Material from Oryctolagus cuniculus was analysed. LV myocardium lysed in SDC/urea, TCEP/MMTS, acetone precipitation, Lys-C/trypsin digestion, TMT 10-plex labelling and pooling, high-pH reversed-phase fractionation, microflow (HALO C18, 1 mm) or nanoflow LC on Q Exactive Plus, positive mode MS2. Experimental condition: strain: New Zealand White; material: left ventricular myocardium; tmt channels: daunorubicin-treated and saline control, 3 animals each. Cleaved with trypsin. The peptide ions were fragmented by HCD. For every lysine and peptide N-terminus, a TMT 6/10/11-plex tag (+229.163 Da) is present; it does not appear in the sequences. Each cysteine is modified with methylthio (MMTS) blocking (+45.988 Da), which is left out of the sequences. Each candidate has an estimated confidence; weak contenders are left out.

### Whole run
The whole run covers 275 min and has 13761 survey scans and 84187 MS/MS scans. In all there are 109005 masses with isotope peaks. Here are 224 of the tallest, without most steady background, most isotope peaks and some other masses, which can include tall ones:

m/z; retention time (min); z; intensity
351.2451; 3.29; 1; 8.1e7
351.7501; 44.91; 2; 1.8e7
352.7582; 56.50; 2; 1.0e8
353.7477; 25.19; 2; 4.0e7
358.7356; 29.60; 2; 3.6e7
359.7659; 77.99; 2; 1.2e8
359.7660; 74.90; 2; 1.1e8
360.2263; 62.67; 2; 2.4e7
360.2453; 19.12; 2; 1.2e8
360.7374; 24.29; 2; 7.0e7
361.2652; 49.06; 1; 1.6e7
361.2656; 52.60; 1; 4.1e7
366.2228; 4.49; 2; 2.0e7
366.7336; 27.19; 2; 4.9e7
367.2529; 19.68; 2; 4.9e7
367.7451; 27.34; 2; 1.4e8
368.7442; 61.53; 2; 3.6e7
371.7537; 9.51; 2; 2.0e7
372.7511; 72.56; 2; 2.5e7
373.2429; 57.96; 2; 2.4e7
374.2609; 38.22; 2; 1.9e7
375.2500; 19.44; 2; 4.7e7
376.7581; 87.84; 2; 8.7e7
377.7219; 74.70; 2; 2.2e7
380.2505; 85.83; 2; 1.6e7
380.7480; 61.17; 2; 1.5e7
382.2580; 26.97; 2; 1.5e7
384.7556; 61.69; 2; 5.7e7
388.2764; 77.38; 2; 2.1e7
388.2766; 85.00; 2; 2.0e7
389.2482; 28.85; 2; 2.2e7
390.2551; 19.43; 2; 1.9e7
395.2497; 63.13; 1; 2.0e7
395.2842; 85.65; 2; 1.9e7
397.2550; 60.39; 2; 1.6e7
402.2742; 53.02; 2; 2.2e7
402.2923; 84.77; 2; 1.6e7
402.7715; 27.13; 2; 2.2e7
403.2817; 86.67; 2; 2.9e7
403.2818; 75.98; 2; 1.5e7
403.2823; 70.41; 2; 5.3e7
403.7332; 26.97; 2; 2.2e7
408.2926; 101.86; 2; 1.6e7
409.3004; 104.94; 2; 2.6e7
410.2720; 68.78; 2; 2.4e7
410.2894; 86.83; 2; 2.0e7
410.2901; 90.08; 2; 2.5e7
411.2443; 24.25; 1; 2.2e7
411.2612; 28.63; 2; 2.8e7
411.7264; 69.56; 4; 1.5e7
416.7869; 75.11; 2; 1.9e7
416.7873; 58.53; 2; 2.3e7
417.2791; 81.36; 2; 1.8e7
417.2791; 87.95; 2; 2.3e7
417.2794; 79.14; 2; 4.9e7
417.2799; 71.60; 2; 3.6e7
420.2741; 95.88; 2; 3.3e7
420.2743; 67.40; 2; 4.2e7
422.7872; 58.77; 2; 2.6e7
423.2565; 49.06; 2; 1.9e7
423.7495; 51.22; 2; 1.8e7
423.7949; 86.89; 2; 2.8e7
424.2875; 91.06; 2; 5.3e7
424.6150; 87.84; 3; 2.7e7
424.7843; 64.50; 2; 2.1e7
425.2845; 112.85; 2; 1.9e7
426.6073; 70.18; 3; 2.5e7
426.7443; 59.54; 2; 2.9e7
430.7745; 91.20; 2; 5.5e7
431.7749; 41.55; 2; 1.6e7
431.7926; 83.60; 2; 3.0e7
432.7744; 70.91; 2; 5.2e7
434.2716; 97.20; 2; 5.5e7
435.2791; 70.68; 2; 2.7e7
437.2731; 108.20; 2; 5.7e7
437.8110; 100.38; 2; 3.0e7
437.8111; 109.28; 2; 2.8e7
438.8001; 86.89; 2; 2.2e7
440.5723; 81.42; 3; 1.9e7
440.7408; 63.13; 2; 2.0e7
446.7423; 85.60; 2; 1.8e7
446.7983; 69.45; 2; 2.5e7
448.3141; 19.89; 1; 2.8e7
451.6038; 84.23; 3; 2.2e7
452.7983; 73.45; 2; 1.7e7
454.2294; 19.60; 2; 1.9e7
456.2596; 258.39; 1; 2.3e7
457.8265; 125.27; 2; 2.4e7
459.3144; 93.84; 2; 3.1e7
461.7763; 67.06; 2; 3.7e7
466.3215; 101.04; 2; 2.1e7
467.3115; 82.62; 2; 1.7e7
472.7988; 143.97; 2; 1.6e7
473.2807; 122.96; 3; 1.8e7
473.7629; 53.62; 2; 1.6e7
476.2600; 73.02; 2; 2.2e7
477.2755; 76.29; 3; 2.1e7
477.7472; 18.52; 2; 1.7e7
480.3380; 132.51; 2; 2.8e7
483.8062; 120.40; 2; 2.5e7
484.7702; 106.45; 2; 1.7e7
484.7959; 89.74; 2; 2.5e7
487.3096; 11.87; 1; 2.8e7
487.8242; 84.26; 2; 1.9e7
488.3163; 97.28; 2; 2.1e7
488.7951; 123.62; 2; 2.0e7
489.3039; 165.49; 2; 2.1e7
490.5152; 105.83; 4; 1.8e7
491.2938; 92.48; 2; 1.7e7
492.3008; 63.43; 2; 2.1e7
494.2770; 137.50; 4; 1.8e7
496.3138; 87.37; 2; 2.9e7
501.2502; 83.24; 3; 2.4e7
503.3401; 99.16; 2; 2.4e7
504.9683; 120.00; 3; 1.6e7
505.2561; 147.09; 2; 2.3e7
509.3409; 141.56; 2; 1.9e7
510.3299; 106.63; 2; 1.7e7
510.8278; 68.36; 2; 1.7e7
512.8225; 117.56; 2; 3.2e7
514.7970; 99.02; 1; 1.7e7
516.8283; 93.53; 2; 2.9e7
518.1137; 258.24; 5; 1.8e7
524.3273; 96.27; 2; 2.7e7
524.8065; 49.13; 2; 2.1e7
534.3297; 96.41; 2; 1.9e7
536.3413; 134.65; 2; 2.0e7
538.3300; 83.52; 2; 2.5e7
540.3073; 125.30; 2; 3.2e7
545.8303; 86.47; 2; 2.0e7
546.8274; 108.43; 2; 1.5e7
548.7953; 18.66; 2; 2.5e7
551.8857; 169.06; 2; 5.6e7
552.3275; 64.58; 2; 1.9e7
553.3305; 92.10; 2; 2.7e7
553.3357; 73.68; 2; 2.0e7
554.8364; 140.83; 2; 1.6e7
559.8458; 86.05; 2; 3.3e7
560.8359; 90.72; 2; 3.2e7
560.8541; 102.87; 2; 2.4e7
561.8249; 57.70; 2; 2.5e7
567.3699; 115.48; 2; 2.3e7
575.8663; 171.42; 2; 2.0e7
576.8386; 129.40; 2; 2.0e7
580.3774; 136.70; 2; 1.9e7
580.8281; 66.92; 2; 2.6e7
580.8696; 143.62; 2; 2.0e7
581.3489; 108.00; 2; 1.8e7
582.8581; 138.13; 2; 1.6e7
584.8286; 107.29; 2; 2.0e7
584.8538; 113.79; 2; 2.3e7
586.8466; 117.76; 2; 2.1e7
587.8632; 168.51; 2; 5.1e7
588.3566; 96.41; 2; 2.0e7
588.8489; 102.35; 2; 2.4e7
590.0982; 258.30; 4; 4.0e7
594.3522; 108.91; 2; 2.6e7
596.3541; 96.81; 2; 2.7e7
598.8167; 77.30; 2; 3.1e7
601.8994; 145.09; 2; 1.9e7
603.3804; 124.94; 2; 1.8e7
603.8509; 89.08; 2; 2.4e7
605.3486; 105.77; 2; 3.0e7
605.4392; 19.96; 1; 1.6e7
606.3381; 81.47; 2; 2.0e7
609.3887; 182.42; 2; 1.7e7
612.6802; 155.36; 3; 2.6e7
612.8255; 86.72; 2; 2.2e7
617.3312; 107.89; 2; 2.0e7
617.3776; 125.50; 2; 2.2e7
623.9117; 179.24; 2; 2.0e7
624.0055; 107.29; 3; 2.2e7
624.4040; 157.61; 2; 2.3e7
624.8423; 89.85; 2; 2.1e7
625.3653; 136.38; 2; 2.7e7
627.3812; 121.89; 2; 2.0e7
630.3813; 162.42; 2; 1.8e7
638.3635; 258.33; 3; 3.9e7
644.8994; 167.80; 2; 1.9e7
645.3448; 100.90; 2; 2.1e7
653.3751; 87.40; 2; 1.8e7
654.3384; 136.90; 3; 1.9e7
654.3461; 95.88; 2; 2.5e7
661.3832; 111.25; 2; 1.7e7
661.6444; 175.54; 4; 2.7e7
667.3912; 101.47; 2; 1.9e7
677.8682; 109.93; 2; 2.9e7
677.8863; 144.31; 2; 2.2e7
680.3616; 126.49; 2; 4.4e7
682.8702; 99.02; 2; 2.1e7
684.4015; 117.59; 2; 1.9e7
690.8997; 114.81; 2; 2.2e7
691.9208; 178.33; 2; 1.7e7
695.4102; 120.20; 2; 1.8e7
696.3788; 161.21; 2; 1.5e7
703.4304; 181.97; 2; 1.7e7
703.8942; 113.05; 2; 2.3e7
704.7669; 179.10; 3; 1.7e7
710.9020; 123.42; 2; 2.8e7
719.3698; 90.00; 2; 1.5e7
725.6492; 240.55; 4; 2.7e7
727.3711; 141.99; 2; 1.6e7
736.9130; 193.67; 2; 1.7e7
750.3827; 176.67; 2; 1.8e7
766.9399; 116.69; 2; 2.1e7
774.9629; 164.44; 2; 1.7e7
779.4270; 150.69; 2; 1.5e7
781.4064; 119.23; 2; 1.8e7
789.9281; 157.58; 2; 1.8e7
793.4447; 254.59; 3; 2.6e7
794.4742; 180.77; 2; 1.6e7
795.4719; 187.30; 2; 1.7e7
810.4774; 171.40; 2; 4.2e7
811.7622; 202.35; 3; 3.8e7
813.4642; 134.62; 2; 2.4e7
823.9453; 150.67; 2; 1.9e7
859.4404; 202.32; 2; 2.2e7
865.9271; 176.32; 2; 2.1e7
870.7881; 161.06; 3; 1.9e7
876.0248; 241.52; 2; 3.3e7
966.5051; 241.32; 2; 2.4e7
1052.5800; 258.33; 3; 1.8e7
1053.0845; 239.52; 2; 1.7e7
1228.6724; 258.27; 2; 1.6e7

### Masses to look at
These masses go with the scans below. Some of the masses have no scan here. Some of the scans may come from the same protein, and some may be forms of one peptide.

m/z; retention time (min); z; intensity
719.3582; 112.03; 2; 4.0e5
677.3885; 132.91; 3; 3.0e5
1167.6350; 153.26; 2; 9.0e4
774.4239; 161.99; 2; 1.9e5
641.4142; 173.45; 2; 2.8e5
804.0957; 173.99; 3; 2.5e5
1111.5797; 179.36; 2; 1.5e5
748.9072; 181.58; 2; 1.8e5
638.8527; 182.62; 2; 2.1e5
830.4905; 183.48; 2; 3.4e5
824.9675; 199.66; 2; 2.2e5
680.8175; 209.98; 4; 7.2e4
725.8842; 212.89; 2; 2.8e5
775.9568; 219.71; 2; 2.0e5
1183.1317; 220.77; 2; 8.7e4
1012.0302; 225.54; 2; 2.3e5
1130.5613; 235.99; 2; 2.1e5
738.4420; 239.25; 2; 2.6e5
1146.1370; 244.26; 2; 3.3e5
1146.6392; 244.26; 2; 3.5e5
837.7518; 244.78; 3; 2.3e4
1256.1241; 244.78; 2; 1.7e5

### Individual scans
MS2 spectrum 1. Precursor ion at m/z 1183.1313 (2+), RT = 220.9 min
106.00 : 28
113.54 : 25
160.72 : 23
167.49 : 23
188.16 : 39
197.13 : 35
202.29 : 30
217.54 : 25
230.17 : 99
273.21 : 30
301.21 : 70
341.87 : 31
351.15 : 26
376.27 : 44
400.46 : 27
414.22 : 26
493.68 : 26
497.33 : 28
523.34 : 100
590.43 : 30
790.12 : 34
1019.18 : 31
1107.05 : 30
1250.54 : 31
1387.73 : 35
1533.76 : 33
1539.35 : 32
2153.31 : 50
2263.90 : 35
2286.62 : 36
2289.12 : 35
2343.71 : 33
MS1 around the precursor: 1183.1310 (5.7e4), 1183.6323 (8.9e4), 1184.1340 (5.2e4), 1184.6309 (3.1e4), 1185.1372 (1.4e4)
Fragment annotation:
376.27 → y1
523.34 → y2
1387.73 → y10
301.21 → b1
497.33 → b3
273.21 → a1
230.17 → cleaved tag
Peptide candidates:
  APVYSGSSPVSGYFVDFK (90%)

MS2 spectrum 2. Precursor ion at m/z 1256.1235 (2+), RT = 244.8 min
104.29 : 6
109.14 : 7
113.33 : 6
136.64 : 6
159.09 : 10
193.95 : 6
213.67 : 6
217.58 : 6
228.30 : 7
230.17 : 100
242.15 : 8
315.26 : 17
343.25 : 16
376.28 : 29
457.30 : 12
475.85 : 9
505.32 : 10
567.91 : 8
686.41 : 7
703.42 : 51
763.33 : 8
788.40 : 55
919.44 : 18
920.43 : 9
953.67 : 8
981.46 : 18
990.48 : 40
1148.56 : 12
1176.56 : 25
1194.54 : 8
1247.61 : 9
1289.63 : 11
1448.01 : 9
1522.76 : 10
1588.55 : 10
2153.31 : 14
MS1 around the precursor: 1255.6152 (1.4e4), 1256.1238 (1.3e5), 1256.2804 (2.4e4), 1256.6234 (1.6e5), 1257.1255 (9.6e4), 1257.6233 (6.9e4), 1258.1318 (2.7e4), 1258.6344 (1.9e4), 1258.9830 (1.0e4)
Fragment annotation:
376.28 → y1
505.32 → y2
703.42 → y4
981.46 → y6
343.25 → b1
457.30 → b3
788.40 → b6
919.44 → b7
990.48 → b8
1176.56 → b9
1289.63 → b10
315.26 → a1
1148.56 → a9
1247.61 → p-NH3++
242.15 → int(LQ)
159.09 → immonium W
230.17 → cleaved tag
Peptide candidates:
  IGGSEDMAWLQICEPTEK (99%)

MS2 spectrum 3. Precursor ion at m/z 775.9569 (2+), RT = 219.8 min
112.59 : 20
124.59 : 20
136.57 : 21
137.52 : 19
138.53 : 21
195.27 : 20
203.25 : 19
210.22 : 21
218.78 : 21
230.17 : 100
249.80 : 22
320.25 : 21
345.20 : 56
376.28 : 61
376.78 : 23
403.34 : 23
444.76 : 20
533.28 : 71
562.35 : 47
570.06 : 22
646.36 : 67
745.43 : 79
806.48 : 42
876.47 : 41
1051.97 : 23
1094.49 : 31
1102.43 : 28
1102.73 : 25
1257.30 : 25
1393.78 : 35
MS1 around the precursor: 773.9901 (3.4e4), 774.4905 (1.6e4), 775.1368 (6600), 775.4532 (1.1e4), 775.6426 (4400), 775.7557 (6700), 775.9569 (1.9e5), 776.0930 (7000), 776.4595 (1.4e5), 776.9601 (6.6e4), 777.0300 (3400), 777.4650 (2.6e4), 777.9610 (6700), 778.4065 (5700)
Fragment annotation:
376.28 → y1
562.35 → y2
806.48 → y4
345.20 → b1
533.28 → b3
646.36 → b4
745.43 → b5
876.47 → b6
230.17 → cleaved tag
Peptide candidates:
  DTSLVMLWK (99%)

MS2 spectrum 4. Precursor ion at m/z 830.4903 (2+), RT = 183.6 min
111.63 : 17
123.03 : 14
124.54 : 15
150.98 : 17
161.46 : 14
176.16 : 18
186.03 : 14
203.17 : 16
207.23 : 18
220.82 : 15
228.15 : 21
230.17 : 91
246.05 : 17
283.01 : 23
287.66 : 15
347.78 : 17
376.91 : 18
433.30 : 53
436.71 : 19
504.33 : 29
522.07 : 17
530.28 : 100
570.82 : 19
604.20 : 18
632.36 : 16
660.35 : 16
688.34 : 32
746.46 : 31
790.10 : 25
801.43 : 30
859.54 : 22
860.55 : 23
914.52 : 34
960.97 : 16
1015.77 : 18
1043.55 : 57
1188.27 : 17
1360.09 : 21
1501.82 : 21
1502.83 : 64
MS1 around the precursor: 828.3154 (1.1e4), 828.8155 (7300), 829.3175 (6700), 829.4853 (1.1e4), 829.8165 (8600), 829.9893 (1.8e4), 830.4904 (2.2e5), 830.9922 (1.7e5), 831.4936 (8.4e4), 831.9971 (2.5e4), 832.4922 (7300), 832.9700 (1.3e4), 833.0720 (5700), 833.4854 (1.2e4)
Fragment annotation:
433.30 → y2
504.33 → y3
746.46 → y5
859.54 → y6
530.28 → b3
688.34 → b5
801.43 → b6
914.52 → b7
1043.55 → b8
660.35 → a5
230.17 → cleaved tag
860.55 → y6 M+1
Peptide candidates:
  GQDASILEIAGK (99%)

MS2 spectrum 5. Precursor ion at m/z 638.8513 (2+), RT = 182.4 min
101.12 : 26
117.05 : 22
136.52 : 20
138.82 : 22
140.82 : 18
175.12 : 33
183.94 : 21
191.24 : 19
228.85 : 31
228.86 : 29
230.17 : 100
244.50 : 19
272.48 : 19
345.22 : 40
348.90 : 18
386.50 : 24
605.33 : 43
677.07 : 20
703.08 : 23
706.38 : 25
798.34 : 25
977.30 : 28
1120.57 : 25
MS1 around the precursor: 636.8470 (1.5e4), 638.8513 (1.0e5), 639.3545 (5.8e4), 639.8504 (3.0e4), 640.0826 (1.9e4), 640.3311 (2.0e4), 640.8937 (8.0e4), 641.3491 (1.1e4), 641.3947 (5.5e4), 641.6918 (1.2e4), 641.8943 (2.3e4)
Fragment annotation:
175.12 → y1
345.22 → y3
605.33 → b3
706.38 → b4
230.17 → cleaved tag
Peptide candidates:
  ILCTPEGIR (95%)

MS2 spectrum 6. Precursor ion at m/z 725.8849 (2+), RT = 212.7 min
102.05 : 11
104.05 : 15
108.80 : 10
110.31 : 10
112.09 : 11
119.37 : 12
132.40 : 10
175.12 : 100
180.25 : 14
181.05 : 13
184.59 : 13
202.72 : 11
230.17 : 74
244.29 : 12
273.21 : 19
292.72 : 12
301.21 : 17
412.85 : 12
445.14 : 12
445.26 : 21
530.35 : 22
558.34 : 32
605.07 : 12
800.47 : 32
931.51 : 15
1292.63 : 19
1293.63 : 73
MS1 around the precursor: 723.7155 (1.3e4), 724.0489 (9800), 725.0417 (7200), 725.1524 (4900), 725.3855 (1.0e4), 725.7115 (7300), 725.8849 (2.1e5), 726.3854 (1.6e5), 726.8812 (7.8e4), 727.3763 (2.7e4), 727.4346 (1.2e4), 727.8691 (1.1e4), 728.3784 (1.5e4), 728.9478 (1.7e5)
Fragment annotation:
175.12 → y1
301.21 → b1
445.26 → b3
558.34 → b4
800.47 → b6
931.51 → b7
273.21 → a1
530.35 → a4
102.05 → immonium E
104.05 → immonium M
112.09 → immonium R-NH3
230.17 → cleaved tag
Peptide candidates:
  ASGIIEMVMDR (99%)

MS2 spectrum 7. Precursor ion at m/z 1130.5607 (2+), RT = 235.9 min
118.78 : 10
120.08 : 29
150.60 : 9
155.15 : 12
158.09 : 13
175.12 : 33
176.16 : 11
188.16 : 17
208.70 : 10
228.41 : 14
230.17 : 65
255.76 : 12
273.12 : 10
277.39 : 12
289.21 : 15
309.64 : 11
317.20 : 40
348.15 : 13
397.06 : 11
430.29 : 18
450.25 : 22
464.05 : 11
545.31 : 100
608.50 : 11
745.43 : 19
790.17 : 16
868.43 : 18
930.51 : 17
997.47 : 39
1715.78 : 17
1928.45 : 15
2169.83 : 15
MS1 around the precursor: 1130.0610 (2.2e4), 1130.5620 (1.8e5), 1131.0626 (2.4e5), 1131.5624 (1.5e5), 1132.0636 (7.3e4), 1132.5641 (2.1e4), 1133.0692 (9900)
Fragment annotation:
175.12 → y1
450.25 → y3
868.43 → y7
997.47 → y8
317.20 → b1
430.29 → b2
545.31 → b3
745.43 → b5
930.51 → b7
158.09 → y1-NH3
289.21 → a1
273.12 → int(SGQ)
348.15 → int(EAF)
120.08 → immonium F
230.17 → cleaved tag
Peptide candidates:
  SLDLSGQAFDEAFAEFQR (99%)

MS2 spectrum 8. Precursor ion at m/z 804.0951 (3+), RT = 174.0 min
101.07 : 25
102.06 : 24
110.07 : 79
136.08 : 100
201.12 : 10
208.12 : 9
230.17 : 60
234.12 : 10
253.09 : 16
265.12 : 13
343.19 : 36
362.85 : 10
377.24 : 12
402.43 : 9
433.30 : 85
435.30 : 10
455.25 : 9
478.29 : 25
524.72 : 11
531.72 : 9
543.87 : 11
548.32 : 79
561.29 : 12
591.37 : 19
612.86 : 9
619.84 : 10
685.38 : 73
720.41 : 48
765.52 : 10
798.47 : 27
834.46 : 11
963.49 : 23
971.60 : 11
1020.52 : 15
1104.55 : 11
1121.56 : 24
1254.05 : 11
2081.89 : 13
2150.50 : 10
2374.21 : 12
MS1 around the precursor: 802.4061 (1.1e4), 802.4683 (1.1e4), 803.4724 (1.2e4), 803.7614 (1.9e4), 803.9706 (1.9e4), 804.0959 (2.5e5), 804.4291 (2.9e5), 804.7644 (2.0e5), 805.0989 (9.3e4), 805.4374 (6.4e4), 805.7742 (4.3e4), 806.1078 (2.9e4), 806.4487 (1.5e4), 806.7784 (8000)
Fragment annotation:
433.30 → y2
548.32 → y3
685.38 → y4
343.19 → y4++
798.47 → y5
377.24 → b1
478.29 → b2
591.37 → b3
720.41 → b4
834.46 → b5
963.49 → b6
1020.52 → b7
1121.56 → b8
455.25 → y6-NH3++
201.12 → int(TV)
253.09 → int(HD)
265.12 → int(TY)
101.07 → immonium Q
102.06 → immonium E
110.07 → immonium H
136.08 → immonium Y
230.17 → cleaved tag
Peptide candidates:
  FTIENEGTYTVQIHDGK (99%)

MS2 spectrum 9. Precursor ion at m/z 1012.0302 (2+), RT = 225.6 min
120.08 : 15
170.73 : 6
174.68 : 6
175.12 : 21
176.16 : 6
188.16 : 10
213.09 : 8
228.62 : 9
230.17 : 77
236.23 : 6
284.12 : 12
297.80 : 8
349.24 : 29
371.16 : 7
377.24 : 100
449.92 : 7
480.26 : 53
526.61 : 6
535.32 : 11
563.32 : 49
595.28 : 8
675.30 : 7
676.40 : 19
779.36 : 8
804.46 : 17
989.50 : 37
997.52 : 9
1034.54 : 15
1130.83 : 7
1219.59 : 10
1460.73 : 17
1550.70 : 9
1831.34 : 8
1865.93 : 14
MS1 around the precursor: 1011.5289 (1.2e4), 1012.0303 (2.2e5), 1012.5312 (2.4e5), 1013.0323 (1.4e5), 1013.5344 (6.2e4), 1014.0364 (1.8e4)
Fragment annotation:
175.12 → y1
480.26 → y4
595.28 → y5
779.36 → y7
989.50 → y9
1219.59 → y11
1460.73 → y13
377.24 → b1
563.32 → b2
676.40 → b3
804.46 → b4
1034.54 → b6
675.30 → y6-NH3
349.24 → a1
535.32 → a2
213.09 → int(PD)
284.12 → int(PDA)
371.16 → int(SPDA)
120.08 → immonium F
230.17 → cleaved tag
Peptide candidates:
  FWLQTEPLSPDASFR (99%)

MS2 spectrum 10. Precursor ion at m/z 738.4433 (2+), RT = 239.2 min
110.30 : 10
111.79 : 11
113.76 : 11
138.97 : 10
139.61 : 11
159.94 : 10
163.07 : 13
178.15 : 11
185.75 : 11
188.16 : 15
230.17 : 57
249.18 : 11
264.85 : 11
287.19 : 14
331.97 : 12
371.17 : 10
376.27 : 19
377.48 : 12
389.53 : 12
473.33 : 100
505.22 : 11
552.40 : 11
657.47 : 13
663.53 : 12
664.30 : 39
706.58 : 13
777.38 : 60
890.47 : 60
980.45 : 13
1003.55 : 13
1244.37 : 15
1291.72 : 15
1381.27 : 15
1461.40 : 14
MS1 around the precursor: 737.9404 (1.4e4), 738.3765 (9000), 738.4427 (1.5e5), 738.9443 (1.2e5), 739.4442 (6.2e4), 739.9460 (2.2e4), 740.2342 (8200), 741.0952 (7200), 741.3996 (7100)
Fragment annotation:
376.27 → y1
473.33 → y2
287.19 → b1
664.30 → b4
777.38 → b5
890.47 → b6
1003.55 → b7
230.17 → cleaved tag
Peptide candidates:
  GVCELLIPK (99%)

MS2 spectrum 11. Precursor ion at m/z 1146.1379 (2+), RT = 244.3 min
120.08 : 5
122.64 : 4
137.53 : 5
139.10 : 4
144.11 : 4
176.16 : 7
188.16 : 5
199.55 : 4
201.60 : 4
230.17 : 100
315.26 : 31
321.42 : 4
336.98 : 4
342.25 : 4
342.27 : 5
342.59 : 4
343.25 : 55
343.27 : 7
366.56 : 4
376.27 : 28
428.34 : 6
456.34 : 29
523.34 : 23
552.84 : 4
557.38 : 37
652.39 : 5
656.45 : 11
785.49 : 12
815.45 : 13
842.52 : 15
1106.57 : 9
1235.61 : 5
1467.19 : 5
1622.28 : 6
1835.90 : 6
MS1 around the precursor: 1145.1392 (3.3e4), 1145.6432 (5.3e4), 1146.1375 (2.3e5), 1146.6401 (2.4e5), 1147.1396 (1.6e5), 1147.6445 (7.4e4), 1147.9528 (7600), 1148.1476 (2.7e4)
Fragment annotation:
376.27 → y1
523.34 → y2
652.39 → y3
815.45 → y4
1106.57 → y7
1235.61 → y8
343.25 → b1
456.34 → b2
557.38 → b3
656.45 → b4
785.49 → b5
842.52 → b6
315.26 → a1
428.34 → a2
120.08 → immonium F
230.17 → cleaved tag
Peptide candidates:
  ILTVEGLTEGSFYEFK (99%)

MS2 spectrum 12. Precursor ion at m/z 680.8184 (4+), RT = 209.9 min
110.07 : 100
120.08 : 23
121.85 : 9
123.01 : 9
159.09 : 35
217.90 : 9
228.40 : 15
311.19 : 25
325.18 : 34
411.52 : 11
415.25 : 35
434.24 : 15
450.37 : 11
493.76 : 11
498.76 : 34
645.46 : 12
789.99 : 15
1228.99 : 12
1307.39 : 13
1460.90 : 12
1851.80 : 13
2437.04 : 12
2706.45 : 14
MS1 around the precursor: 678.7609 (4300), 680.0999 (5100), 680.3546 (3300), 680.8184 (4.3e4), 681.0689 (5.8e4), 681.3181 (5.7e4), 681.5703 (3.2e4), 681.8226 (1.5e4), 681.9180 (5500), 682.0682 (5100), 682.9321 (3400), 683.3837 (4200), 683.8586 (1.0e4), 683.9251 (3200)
Fragment annotation:
415.25 → b2
325.18 → b4++
434.24 → b6++
498.76 → b7++
110.07 → immonium H
120.08 → immonium F
159.09 → immonium W
Peptide candidates:
  QGPHFAEYLHWDVTEECEVR (60%)

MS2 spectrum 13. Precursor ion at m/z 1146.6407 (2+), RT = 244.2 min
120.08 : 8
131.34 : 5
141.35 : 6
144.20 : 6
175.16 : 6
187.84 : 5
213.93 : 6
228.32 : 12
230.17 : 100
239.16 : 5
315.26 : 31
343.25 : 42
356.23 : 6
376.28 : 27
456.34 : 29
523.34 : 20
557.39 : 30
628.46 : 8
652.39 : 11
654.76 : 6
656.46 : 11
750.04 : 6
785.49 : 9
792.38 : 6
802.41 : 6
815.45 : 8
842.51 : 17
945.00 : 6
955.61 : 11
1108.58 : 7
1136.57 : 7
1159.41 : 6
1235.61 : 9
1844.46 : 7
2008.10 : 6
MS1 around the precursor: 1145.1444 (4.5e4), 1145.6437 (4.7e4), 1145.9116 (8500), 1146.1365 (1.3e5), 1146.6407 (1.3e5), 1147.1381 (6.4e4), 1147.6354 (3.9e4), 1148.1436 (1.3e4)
Fragment annotation:
376.28 → y1
523.34 → y2
652.39 → y3
815.45 → y4
1235.61 → y8
343.25 → b1
456.34 → b2
557.39 → b3
656.46 → b4
785.49 → b5
842.51 → b6
955.61 → b7
315.26 → a1
628.46 → a4
120.08 → immonium F
230.17 → cleaved tag
Peptide candidates:
  ILTVEGLTEGSFYEFK selected as M+1 (99%)

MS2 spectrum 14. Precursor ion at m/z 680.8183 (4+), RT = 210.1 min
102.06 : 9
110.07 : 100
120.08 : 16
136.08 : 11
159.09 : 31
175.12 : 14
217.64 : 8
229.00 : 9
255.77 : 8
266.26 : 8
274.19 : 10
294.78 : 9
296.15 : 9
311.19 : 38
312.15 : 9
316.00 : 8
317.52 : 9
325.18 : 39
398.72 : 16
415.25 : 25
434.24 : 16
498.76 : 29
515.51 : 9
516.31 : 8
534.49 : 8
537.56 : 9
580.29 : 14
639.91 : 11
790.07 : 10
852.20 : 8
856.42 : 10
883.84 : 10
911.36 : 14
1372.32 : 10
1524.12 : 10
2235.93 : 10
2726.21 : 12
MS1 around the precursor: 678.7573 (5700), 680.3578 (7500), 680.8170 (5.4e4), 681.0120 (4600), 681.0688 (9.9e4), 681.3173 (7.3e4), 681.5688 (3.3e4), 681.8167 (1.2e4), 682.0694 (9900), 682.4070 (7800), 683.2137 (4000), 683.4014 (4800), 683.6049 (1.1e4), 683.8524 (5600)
Fragment annotation:
175.12 → y1
274.19 → y2
911.36 → y7
415.25 → b2
325.18 → b4++
398.72 → b5++
434.24 → b6++
498.76 → b7++
580.29 → b8++
102.06 → immonium E
110.07 → immonium H
120.08 → immonium F
136.08 → immonium Y
159.09 → immonium W
Peptide candidates:
  QGPHFAEYLHWDVTEECEVR (90%)

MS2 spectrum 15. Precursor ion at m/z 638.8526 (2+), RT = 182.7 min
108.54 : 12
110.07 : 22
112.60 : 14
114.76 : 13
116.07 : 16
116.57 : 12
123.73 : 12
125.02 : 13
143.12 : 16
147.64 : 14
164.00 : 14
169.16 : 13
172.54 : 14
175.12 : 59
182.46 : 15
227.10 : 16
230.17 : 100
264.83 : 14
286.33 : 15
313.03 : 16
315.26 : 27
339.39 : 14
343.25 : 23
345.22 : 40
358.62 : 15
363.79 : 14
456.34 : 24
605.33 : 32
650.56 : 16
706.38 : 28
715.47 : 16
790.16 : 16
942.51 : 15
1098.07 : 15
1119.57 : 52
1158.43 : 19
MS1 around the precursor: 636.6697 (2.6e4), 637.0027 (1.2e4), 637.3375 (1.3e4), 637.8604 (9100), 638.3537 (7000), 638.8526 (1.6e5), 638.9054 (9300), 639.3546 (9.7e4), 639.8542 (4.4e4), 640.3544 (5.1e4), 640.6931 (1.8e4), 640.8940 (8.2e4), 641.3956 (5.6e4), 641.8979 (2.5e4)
Same precursor as scan 5 and at about the same time. The peaks in common include scan 5's b3, b4, y1 and y3.
Fragment annotation:
175.12 → y1
345.22 → y3
343.25 → b1
456.34 → b2
605.33 → b3
706.38 → b4
315.26 → a1
230.17 → cleaved tag
Peptide candidates:
  ILCTPEGIR (98%)

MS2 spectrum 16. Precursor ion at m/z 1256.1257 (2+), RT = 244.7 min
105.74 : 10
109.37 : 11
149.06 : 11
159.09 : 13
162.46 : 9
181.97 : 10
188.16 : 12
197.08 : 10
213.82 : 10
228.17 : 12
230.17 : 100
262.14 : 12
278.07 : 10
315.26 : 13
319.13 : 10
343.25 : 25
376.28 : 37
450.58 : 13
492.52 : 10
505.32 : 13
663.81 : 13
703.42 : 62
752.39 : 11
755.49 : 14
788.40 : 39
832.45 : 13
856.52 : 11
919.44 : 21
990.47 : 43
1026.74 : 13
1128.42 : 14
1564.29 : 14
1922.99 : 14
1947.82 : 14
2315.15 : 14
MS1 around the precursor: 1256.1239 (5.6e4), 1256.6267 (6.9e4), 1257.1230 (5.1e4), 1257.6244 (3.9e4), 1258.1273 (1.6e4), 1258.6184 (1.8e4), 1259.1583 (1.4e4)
The same precursor as scan 2 and at about the same time. Recurring here: scan 2's b1, b6, b7, b8, y1, y2 and y4.
Fragment annotation:
376.28 → y1
505.32 → y2
703.42 → y4
343.25 → b1
788.40 → b6
919.44 → b7
990.47 → b8
315.26 → a1
159.09 → immonium W
230.17 → cleaved tag
Peptide candidates:
  IGGSEDMAWLQICEPTEK (90%)

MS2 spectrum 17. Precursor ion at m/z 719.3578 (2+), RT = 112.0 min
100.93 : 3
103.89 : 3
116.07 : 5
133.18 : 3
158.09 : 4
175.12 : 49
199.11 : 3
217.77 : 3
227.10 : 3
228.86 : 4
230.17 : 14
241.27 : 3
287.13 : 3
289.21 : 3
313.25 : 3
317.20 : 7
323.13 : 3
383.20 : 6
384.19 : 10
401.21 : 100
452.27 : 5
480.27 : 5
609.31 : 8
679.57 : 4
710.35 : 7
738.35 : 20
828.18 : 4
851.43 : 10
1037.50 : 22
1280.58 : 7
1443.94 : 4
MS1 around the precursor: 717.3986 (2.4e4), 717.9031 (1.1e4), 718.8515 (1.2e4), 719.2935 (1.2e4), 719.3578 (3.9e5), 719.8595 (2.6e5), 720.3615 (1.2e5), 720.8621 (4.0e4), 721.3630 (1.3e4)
Fragment annotation:
175.12 → y1
401.21 → y3
317.20 → b1
480.27 → b2
609.31 → b3
738.35 → b4
851.43 → b5
1037.50 → b7
158.09 → y1-NH3
287.13 → y2-NH3
383.20 → y3-H2O
384.19 → y3-NH3
289.21 → a1
452.27 → a2
710.35 → p-H2O++
199.11 → int(PE-CO)
227.10 → int(PE)
230.17 → cleaved tag
Peptide candidates:
  SYEEIADPER (99%)

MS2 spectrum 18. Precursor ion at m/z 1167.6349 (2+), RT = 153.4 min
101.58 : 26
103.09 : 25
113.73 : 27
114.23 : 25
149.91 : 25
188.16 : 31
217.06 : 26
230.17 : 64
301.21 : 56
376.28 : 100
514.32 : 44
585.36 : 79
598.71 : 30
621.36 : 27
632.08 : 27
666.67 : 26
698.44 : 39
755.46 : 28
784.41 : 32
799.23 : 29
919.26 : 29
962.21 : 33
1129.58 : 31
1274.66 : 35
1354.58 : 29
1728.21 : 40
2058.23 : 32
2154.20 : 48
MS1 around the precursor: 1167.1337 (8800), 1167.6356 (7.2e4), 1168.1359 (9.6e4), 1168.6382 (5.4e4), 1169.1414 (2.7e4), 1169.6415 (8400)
Fragment annotation:
376.28 → y1
301.21 → b1
514.32 → b3
585.36 → b4
698.44 → b5
755.46 → b6
230.17 → cleaved tag
Peptide candidates:
  AVNALGTSENSQESEVIK (90%)

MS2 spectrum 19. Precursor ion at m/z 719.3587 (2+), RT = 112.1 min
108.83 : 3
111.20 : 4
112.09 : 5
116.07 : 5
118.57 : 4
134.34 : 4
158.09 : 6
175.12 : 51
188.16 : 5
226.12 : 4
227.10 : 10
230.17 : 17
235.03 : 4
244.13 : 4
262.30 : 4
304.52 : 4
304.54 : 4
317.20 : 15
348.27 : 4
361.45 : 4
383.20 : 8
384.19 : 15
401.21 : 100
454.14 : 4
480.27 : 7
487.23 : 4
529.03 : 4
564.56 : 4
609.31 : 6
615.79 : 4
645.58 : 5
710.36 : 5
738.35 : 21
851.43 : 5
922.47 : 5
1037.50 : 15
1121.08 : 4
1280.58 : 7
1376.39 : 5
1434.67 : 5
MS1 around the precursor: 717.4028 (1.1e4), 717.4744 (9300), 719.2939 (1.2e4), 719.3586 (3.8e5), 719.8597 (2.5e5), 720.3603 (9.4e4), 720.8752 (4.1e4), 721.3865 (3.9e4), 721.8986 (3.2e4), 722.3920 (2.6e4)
The same precursor as scan 17 and at about the same time. Recurring here: that scan's b1, b2, b3, b4, b5, b7, y1 and y3.
Fragment annotation:
175.12 → y1
401.21 → y3
317.20 → b1
480.27 → b2
609.31 → b3
738.35 → b4
851.43 → b5
922.47 → b6
1037.50 → b7
158.09 → y1-NH3
383.20 → y3-H2O
384.19 → y3-NH3
710.36 → p-H2O++
227.10 → int(PE)
112.09 → immonium R-NH3
230.17 → cleaved tag
Peptide candidates:
  SYEEIADPER (99%)

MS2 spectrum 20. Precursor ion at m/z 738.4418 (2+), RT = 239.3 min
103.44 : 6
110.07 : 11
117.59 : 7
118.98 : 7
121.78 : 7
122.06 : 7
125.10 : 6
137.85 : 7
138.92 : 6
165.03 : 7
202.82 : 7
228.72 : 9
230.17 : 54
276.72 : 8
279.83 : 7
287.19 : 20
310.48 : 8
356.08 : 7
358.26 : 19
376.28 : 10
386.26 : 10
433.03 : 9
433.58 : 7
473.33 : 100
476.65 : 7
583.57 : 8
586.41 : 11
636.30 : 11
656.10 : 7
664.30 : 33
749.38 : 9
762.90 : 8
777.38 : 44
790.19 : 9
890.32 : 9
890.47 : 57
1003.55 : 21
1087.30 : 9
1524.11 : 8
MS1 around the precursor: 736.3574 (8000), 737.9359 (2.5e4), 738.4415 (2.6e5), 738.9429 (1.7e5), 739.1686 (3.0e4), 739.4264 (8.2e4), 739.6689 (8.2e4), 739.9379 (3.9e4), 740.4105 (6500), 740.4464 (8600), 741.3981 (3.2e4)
The same precursor as scan 10 and at about the same time. The peaks in common include scan 10's b1, b4, b5, b6, b7, y1 and y2.
Fragment annotation:
376.28 → y1
473.33 → y2
586.41 → y3
287.19 → b1
386.26 → b2
664.30 → b4
777.38 → b5
890.47 → b6
1003.55 → b7
358.26 → a2
636.30 → a4
230.17 → cleaved tag
Peptide candidates:
  GVCELLIPK (99%)

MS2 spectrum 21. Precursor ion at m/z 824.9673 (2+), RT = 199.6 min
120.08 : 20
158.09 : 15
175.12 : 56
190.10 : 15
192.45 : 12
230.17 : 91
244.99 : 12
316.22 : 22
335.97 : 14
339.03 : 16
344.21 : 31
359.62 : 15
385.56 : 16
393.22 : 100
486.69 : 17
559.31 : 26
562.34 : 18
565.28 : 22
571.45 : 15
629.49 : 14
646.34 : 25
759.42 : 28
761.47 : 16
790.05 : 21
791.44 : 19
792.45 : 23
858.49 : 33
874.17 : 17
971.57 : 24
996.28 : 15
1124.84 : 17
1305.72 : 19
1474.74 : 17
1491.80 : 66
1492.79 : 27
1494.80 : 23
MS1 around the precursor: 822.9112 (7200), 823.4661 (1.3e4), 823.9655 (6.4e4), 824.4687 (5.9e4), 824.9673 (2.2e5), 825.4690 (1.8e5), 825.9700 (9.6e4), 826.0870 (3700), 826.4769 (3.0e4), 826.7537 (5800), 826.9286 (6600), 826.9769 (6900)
Fragment annotation:
175.12 → y1
393.22 → y3
565.28 → y5
791.44 → y7
1305.72 → y12
344.21 → b1
559.31 → b3
646.34 → b4
759.42 → b5
858.49 → b6
971.57 → b7
158.09 → y1-NH3
316.22 → a1
120.08 → immonium F
230.17 → cleaved tag
Peptide candidates:
  NQSSLVLIGDAFR (99%)

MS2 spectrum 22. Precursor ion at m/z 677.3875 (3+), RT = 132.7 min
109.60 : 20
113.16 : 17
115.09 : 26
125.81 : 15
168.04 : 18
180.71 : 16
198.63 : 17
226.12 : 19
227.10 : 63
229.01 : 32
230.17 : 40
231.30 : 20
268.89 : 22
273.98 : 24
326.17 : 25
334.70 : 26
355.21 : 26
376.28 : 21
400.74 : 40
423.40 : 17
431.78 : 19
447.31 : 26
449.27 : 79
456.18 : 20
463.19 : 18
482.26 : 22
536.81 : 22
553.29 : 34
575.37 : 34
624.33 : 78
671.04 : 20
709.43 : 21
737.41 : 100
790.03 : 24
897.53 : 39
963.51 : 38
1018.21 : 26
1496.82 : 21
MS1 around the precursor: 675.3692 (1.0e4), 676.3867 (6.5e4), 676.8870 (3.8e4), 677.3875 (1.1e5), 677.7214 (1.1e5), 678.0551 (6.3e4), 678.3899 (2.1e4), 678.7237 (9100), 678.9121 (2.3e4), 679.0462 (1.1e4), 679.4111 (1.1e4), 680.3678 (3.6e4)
Fragment annotation:
376.28 → y1
447.31 → y2
575.37 → y3
400.74 → y5++
897.53 → y6
449.27 → y6++
553.29 → b3
624.33 → b4
737.41 → b5
963.51 → b7
482.26 → b7++
226.12 → int(PQ)
227.10 → int(PE)
326.17 → int(PEV)
230.17 → cleaved tag
Peptide candidates:
  HGEAIPEVAPPQQAK (99%)

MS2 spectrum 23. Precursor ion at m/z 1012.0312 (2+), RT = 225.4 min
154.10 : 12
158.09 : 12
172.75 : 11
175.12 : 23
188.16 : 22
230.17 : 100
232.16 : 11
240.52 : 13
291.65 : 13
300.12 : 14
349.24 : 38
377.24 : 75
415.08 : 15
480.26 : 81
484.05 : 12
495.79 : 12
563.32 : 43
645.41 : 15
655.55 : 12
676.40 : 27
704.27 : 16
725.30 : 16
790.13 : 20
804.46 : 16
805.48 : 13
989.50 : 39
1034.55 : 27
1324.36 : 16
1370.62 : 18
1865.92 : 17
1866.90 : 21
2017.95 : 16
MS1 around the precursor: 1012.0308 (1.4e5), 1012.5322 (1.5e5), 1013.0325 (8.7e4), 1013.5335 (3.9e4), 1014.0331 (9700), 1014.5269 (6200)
Same precursor as scan 9 and at about the same time. Shared peaks include that scan's b1, b2, b3, b4, b6, y1, y4 and y9.
Fragment annotation:
175.12 → y1
480.26 → y4
989.50 → y9
377.24 → b1
563.32 → b2
676.40 → b3
804.46 → b4
1034.55 → b6
158.09 → y1-NH3
349.24 → a1
300.12 → int(SPD)
230.17 → cleaved tag
Peptide candidates:
  FWLQTEPLSPDASFR (99%)

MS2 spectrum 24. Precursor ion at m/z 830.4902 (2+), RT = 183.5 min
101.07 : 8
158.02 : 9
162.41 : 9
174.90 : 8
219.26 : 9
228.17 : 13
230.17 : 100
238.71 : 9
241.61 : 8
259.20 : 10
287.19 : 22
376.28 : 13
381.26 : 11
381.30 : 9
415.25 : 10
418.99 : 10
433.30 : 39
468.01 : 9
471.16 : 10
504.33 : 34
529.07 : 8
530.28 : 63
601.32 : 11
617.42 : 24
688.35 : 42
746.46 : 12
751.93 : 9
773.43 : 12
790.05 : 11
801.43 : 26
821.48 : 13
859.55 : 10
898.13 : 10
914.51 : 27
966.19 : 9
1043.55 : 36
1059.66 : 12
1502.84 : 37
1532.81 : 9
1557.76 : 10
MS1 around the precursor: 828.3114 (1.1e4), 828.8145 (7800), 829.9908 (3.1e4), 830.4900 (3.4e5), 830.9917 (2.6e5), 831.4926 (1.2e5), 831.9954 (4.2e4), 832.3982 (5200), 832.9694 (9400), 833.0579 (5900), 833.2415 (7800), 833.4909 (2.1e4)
The same precursor as scan 4 and at about the same time. Recurring here: that scan's b5, b6, b7, b8, y2, y3, y5 and y6.
Fragment annotation:
376.28 → y1
433.30 → y2
504.33 → y3
617.42 → y4
746.46 → y5
859.55 → y6
1059.66 → y8
287.19 → b1
415.25 → b2
530.28 → b3
601.32 → b4
688.35 → b5
801.43 → b6
914.51 → b7
1043.55 → b8
259.20 → a1
773.43 → a6
821.48 → p-H2O++
230.17 → cleaved tag
Peptide candidates:
  GQDASILEIAGK (99%)

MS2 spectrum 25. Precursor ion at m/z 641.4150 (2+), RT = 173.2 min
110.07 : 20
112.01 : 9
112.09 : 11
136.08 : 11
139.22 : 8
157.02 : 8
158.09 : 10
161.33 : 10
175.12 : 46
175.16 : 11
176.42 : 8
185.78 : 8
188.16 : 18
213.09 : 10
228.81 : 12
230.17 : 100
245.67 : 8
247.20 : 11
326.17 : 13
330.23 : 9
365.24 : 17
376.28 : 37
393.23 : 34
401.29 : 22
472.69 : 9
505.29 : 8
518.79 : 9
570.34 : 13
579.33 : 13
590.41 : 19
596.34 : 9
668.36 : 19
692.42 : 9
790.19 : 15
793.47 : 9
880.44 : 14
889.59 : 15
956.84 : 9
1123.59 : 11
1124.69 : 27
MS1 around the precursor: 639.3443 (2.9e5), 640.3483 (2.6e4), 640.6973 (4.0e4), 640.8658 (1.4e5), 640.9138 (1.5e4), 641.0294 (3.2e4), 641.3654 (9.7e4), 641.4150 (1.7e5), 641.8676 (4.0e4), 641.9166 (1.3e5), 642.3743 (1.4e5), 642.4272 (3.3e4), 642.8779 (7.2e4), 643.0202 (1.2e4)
Fragment annotation:
376.28 → y1
590.41 → y3
889.59 → y6
393.23 → b1
579.33 → b3
692.42 → b4
793.47 → b5
365.24 → a1
136.08 → immonium Y
230.17 → cleaved tag
Peptide candidates:
  YVSLTIK (95%)

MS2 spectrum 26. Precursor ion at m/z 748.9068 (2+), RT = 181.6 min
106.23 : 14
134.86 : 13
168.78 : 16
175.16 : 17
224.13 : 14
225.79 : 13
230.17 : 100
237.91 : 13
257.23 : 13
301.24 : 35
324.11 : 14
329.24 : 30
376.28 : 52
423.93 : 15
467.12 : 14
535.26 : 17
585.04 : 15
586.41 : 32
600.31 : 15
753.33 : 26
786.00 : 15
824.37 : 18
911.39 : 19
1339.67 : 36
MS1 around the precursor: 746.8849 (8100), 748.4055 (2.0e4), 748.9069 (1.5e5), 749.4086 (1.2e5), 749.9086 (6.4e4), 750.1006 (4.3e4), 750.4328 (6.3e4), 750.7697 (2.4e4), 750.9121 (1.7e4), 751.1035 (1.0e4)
Fragment annotation:
376.28 → y1
586.41 → y3
329.24 → b1
535.26 → b3
753.33 → b5
824.37 → b6
301.24 → a1
230.17 → cleaved tag
Peptide candidates:
  VCGMSASPLK (99%)

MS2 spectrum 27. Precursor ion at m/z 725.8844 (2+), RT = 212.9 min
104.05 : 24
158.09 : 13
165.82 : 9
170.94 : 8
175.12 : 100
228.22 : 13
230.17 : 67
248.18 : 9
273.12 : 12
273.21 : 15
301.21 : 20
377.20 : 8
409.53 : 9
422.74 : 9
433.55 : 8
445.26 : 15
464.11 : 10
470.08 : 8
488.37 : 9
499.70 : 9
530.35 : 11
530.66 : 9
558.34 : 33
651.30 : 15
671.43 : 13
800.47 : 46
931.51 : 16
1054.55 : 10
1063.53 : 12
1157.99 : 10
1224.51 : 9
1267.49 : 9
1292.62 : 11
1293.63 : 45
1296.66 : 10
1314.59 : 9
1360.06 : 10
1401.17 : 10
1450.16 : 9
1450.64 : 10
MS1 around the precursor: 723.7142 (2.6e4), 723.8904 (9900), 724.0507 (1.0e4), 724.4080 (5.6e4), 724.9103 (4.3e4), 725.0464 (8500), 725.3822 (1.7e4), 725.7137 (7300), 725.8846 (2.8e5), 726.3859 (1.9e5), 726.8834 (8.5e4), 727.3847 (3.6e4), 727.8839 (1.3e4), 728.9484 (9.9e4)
Same precursor as scan 6 and at about the same time. The peaks in common include scan 6's b1, b3, b4, b6, b7 and y1.
Fragment annotation:
175.12 → y1
651.30 → y5
1063.53 → y9
301.21 → b1
445.26 → b3
558.34 → b4
671.43 → b5
800.47 → b6
931.51 → b7
158.09 → y1-NH3
273.12 → y2-NH3
273.21 → a1
530.35 → a4
104.05 → immonium M
230.17 → cleaved tag
Peptide candidates:
  ASGIIEMVMDR (99%)

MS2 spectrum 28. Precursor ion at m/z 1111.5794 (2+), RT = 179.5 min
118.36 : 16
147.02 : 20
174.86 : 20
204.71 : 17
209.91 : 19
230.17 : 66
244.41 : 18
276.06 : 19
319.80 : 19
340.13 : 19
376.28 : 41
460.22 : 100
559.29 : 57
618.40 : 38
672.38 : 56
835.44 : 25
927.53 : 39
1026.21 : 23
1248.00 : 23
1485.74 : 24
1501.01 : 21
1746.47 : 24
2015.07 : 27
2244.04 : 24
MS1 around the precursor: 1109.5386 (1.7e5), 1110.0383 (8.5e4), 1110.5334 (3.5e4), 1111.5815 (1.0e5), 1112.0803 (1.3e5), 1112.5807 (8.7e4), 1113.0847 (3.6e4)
Fragment annotation:
376.28 → y1
618.40 → y3
927.53 → y6
460.22 → b2
559.29 → b3
672.38 → b4
835.44 → b5
230.17 → cleaved tag
Peptide candidates:
  DDVLYETETPPDLEK (99%)

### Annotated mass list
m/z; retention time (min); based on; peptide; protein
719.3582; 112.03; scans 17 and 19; SYEEIADPER; MYOM2
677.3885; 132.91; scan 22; HGEAIPEVAPPQQAK; MYOM2
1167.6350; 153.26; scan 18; AVNALGTSENSQESEVIK; MYOM2
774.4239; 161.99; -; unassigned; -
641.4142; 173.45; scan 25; YVSLTIK; MYOM2
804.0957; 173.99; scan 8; FTIENEGTYTVQIHDGK; MYOM2
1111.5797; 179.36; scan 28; DDVLYETETPPDLEK; MYOM2
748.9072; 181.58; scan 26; VCGMSASPLK; MYOM2
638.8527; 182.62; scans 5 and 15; ILCTPEGIR; MYOM2
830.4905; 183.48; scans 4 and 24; GQDASILEIAGK; MYOM2
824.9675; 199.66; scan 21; NQSSLVLIGDAFR; MYOM2
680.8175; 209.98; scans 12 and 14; QGPHFAEYLHWDVTEECEVR; MYOM2
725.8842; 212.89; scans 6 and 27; ASGIIEMVMDR; MYOM2
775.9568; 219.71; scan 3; DTSLVMLWK; MYOM2
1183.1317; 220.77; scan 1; APVYSGSSPVSGYFVDFK; MYOM2
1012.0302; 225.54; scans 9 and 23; FWLQTEPLSPDASFR; MYOM2
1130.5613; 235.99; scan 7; SLDLSGQAFDEAFAEFQR; MYOM2
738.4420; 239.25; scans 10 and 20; GVCELLIPK; MYOM2
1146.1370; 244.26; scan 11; ILTVEGLTEGSFYEFK; MYOM2
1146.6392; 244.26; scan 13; ILTVEGLTEGSFYEFK selected as M+1; MYOM2
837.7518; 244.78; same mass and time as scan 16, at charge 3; IGGSEDMAWLQICEPTEK; MYOM2
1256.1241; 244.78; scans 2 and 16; IGGSEDMAWLQICEPTEK; MYOM2

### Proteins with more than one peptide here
- Scans 1, 2, 3, 4, 5, 6, 7, 8, 9, 10, 11, 13, 14, 15, 16, 17, 18, 19, 20, 21, 22, 23, 24, 25, 26, 27 and 28: 19 peptides of Myomesin 2 (MYOM2, G1T4T6). These scans cover residues 636-653, 719-734, 776-802, 896-905, 984-998, 1019-1046, 1049-1061, 1078-1097, 1116-1139, 1157-1168, 1180-1198, 1229-1246, 1265-1282, 1350-1356 and 1388-1402 of its 1415 residues. Scan 12 may belong here too.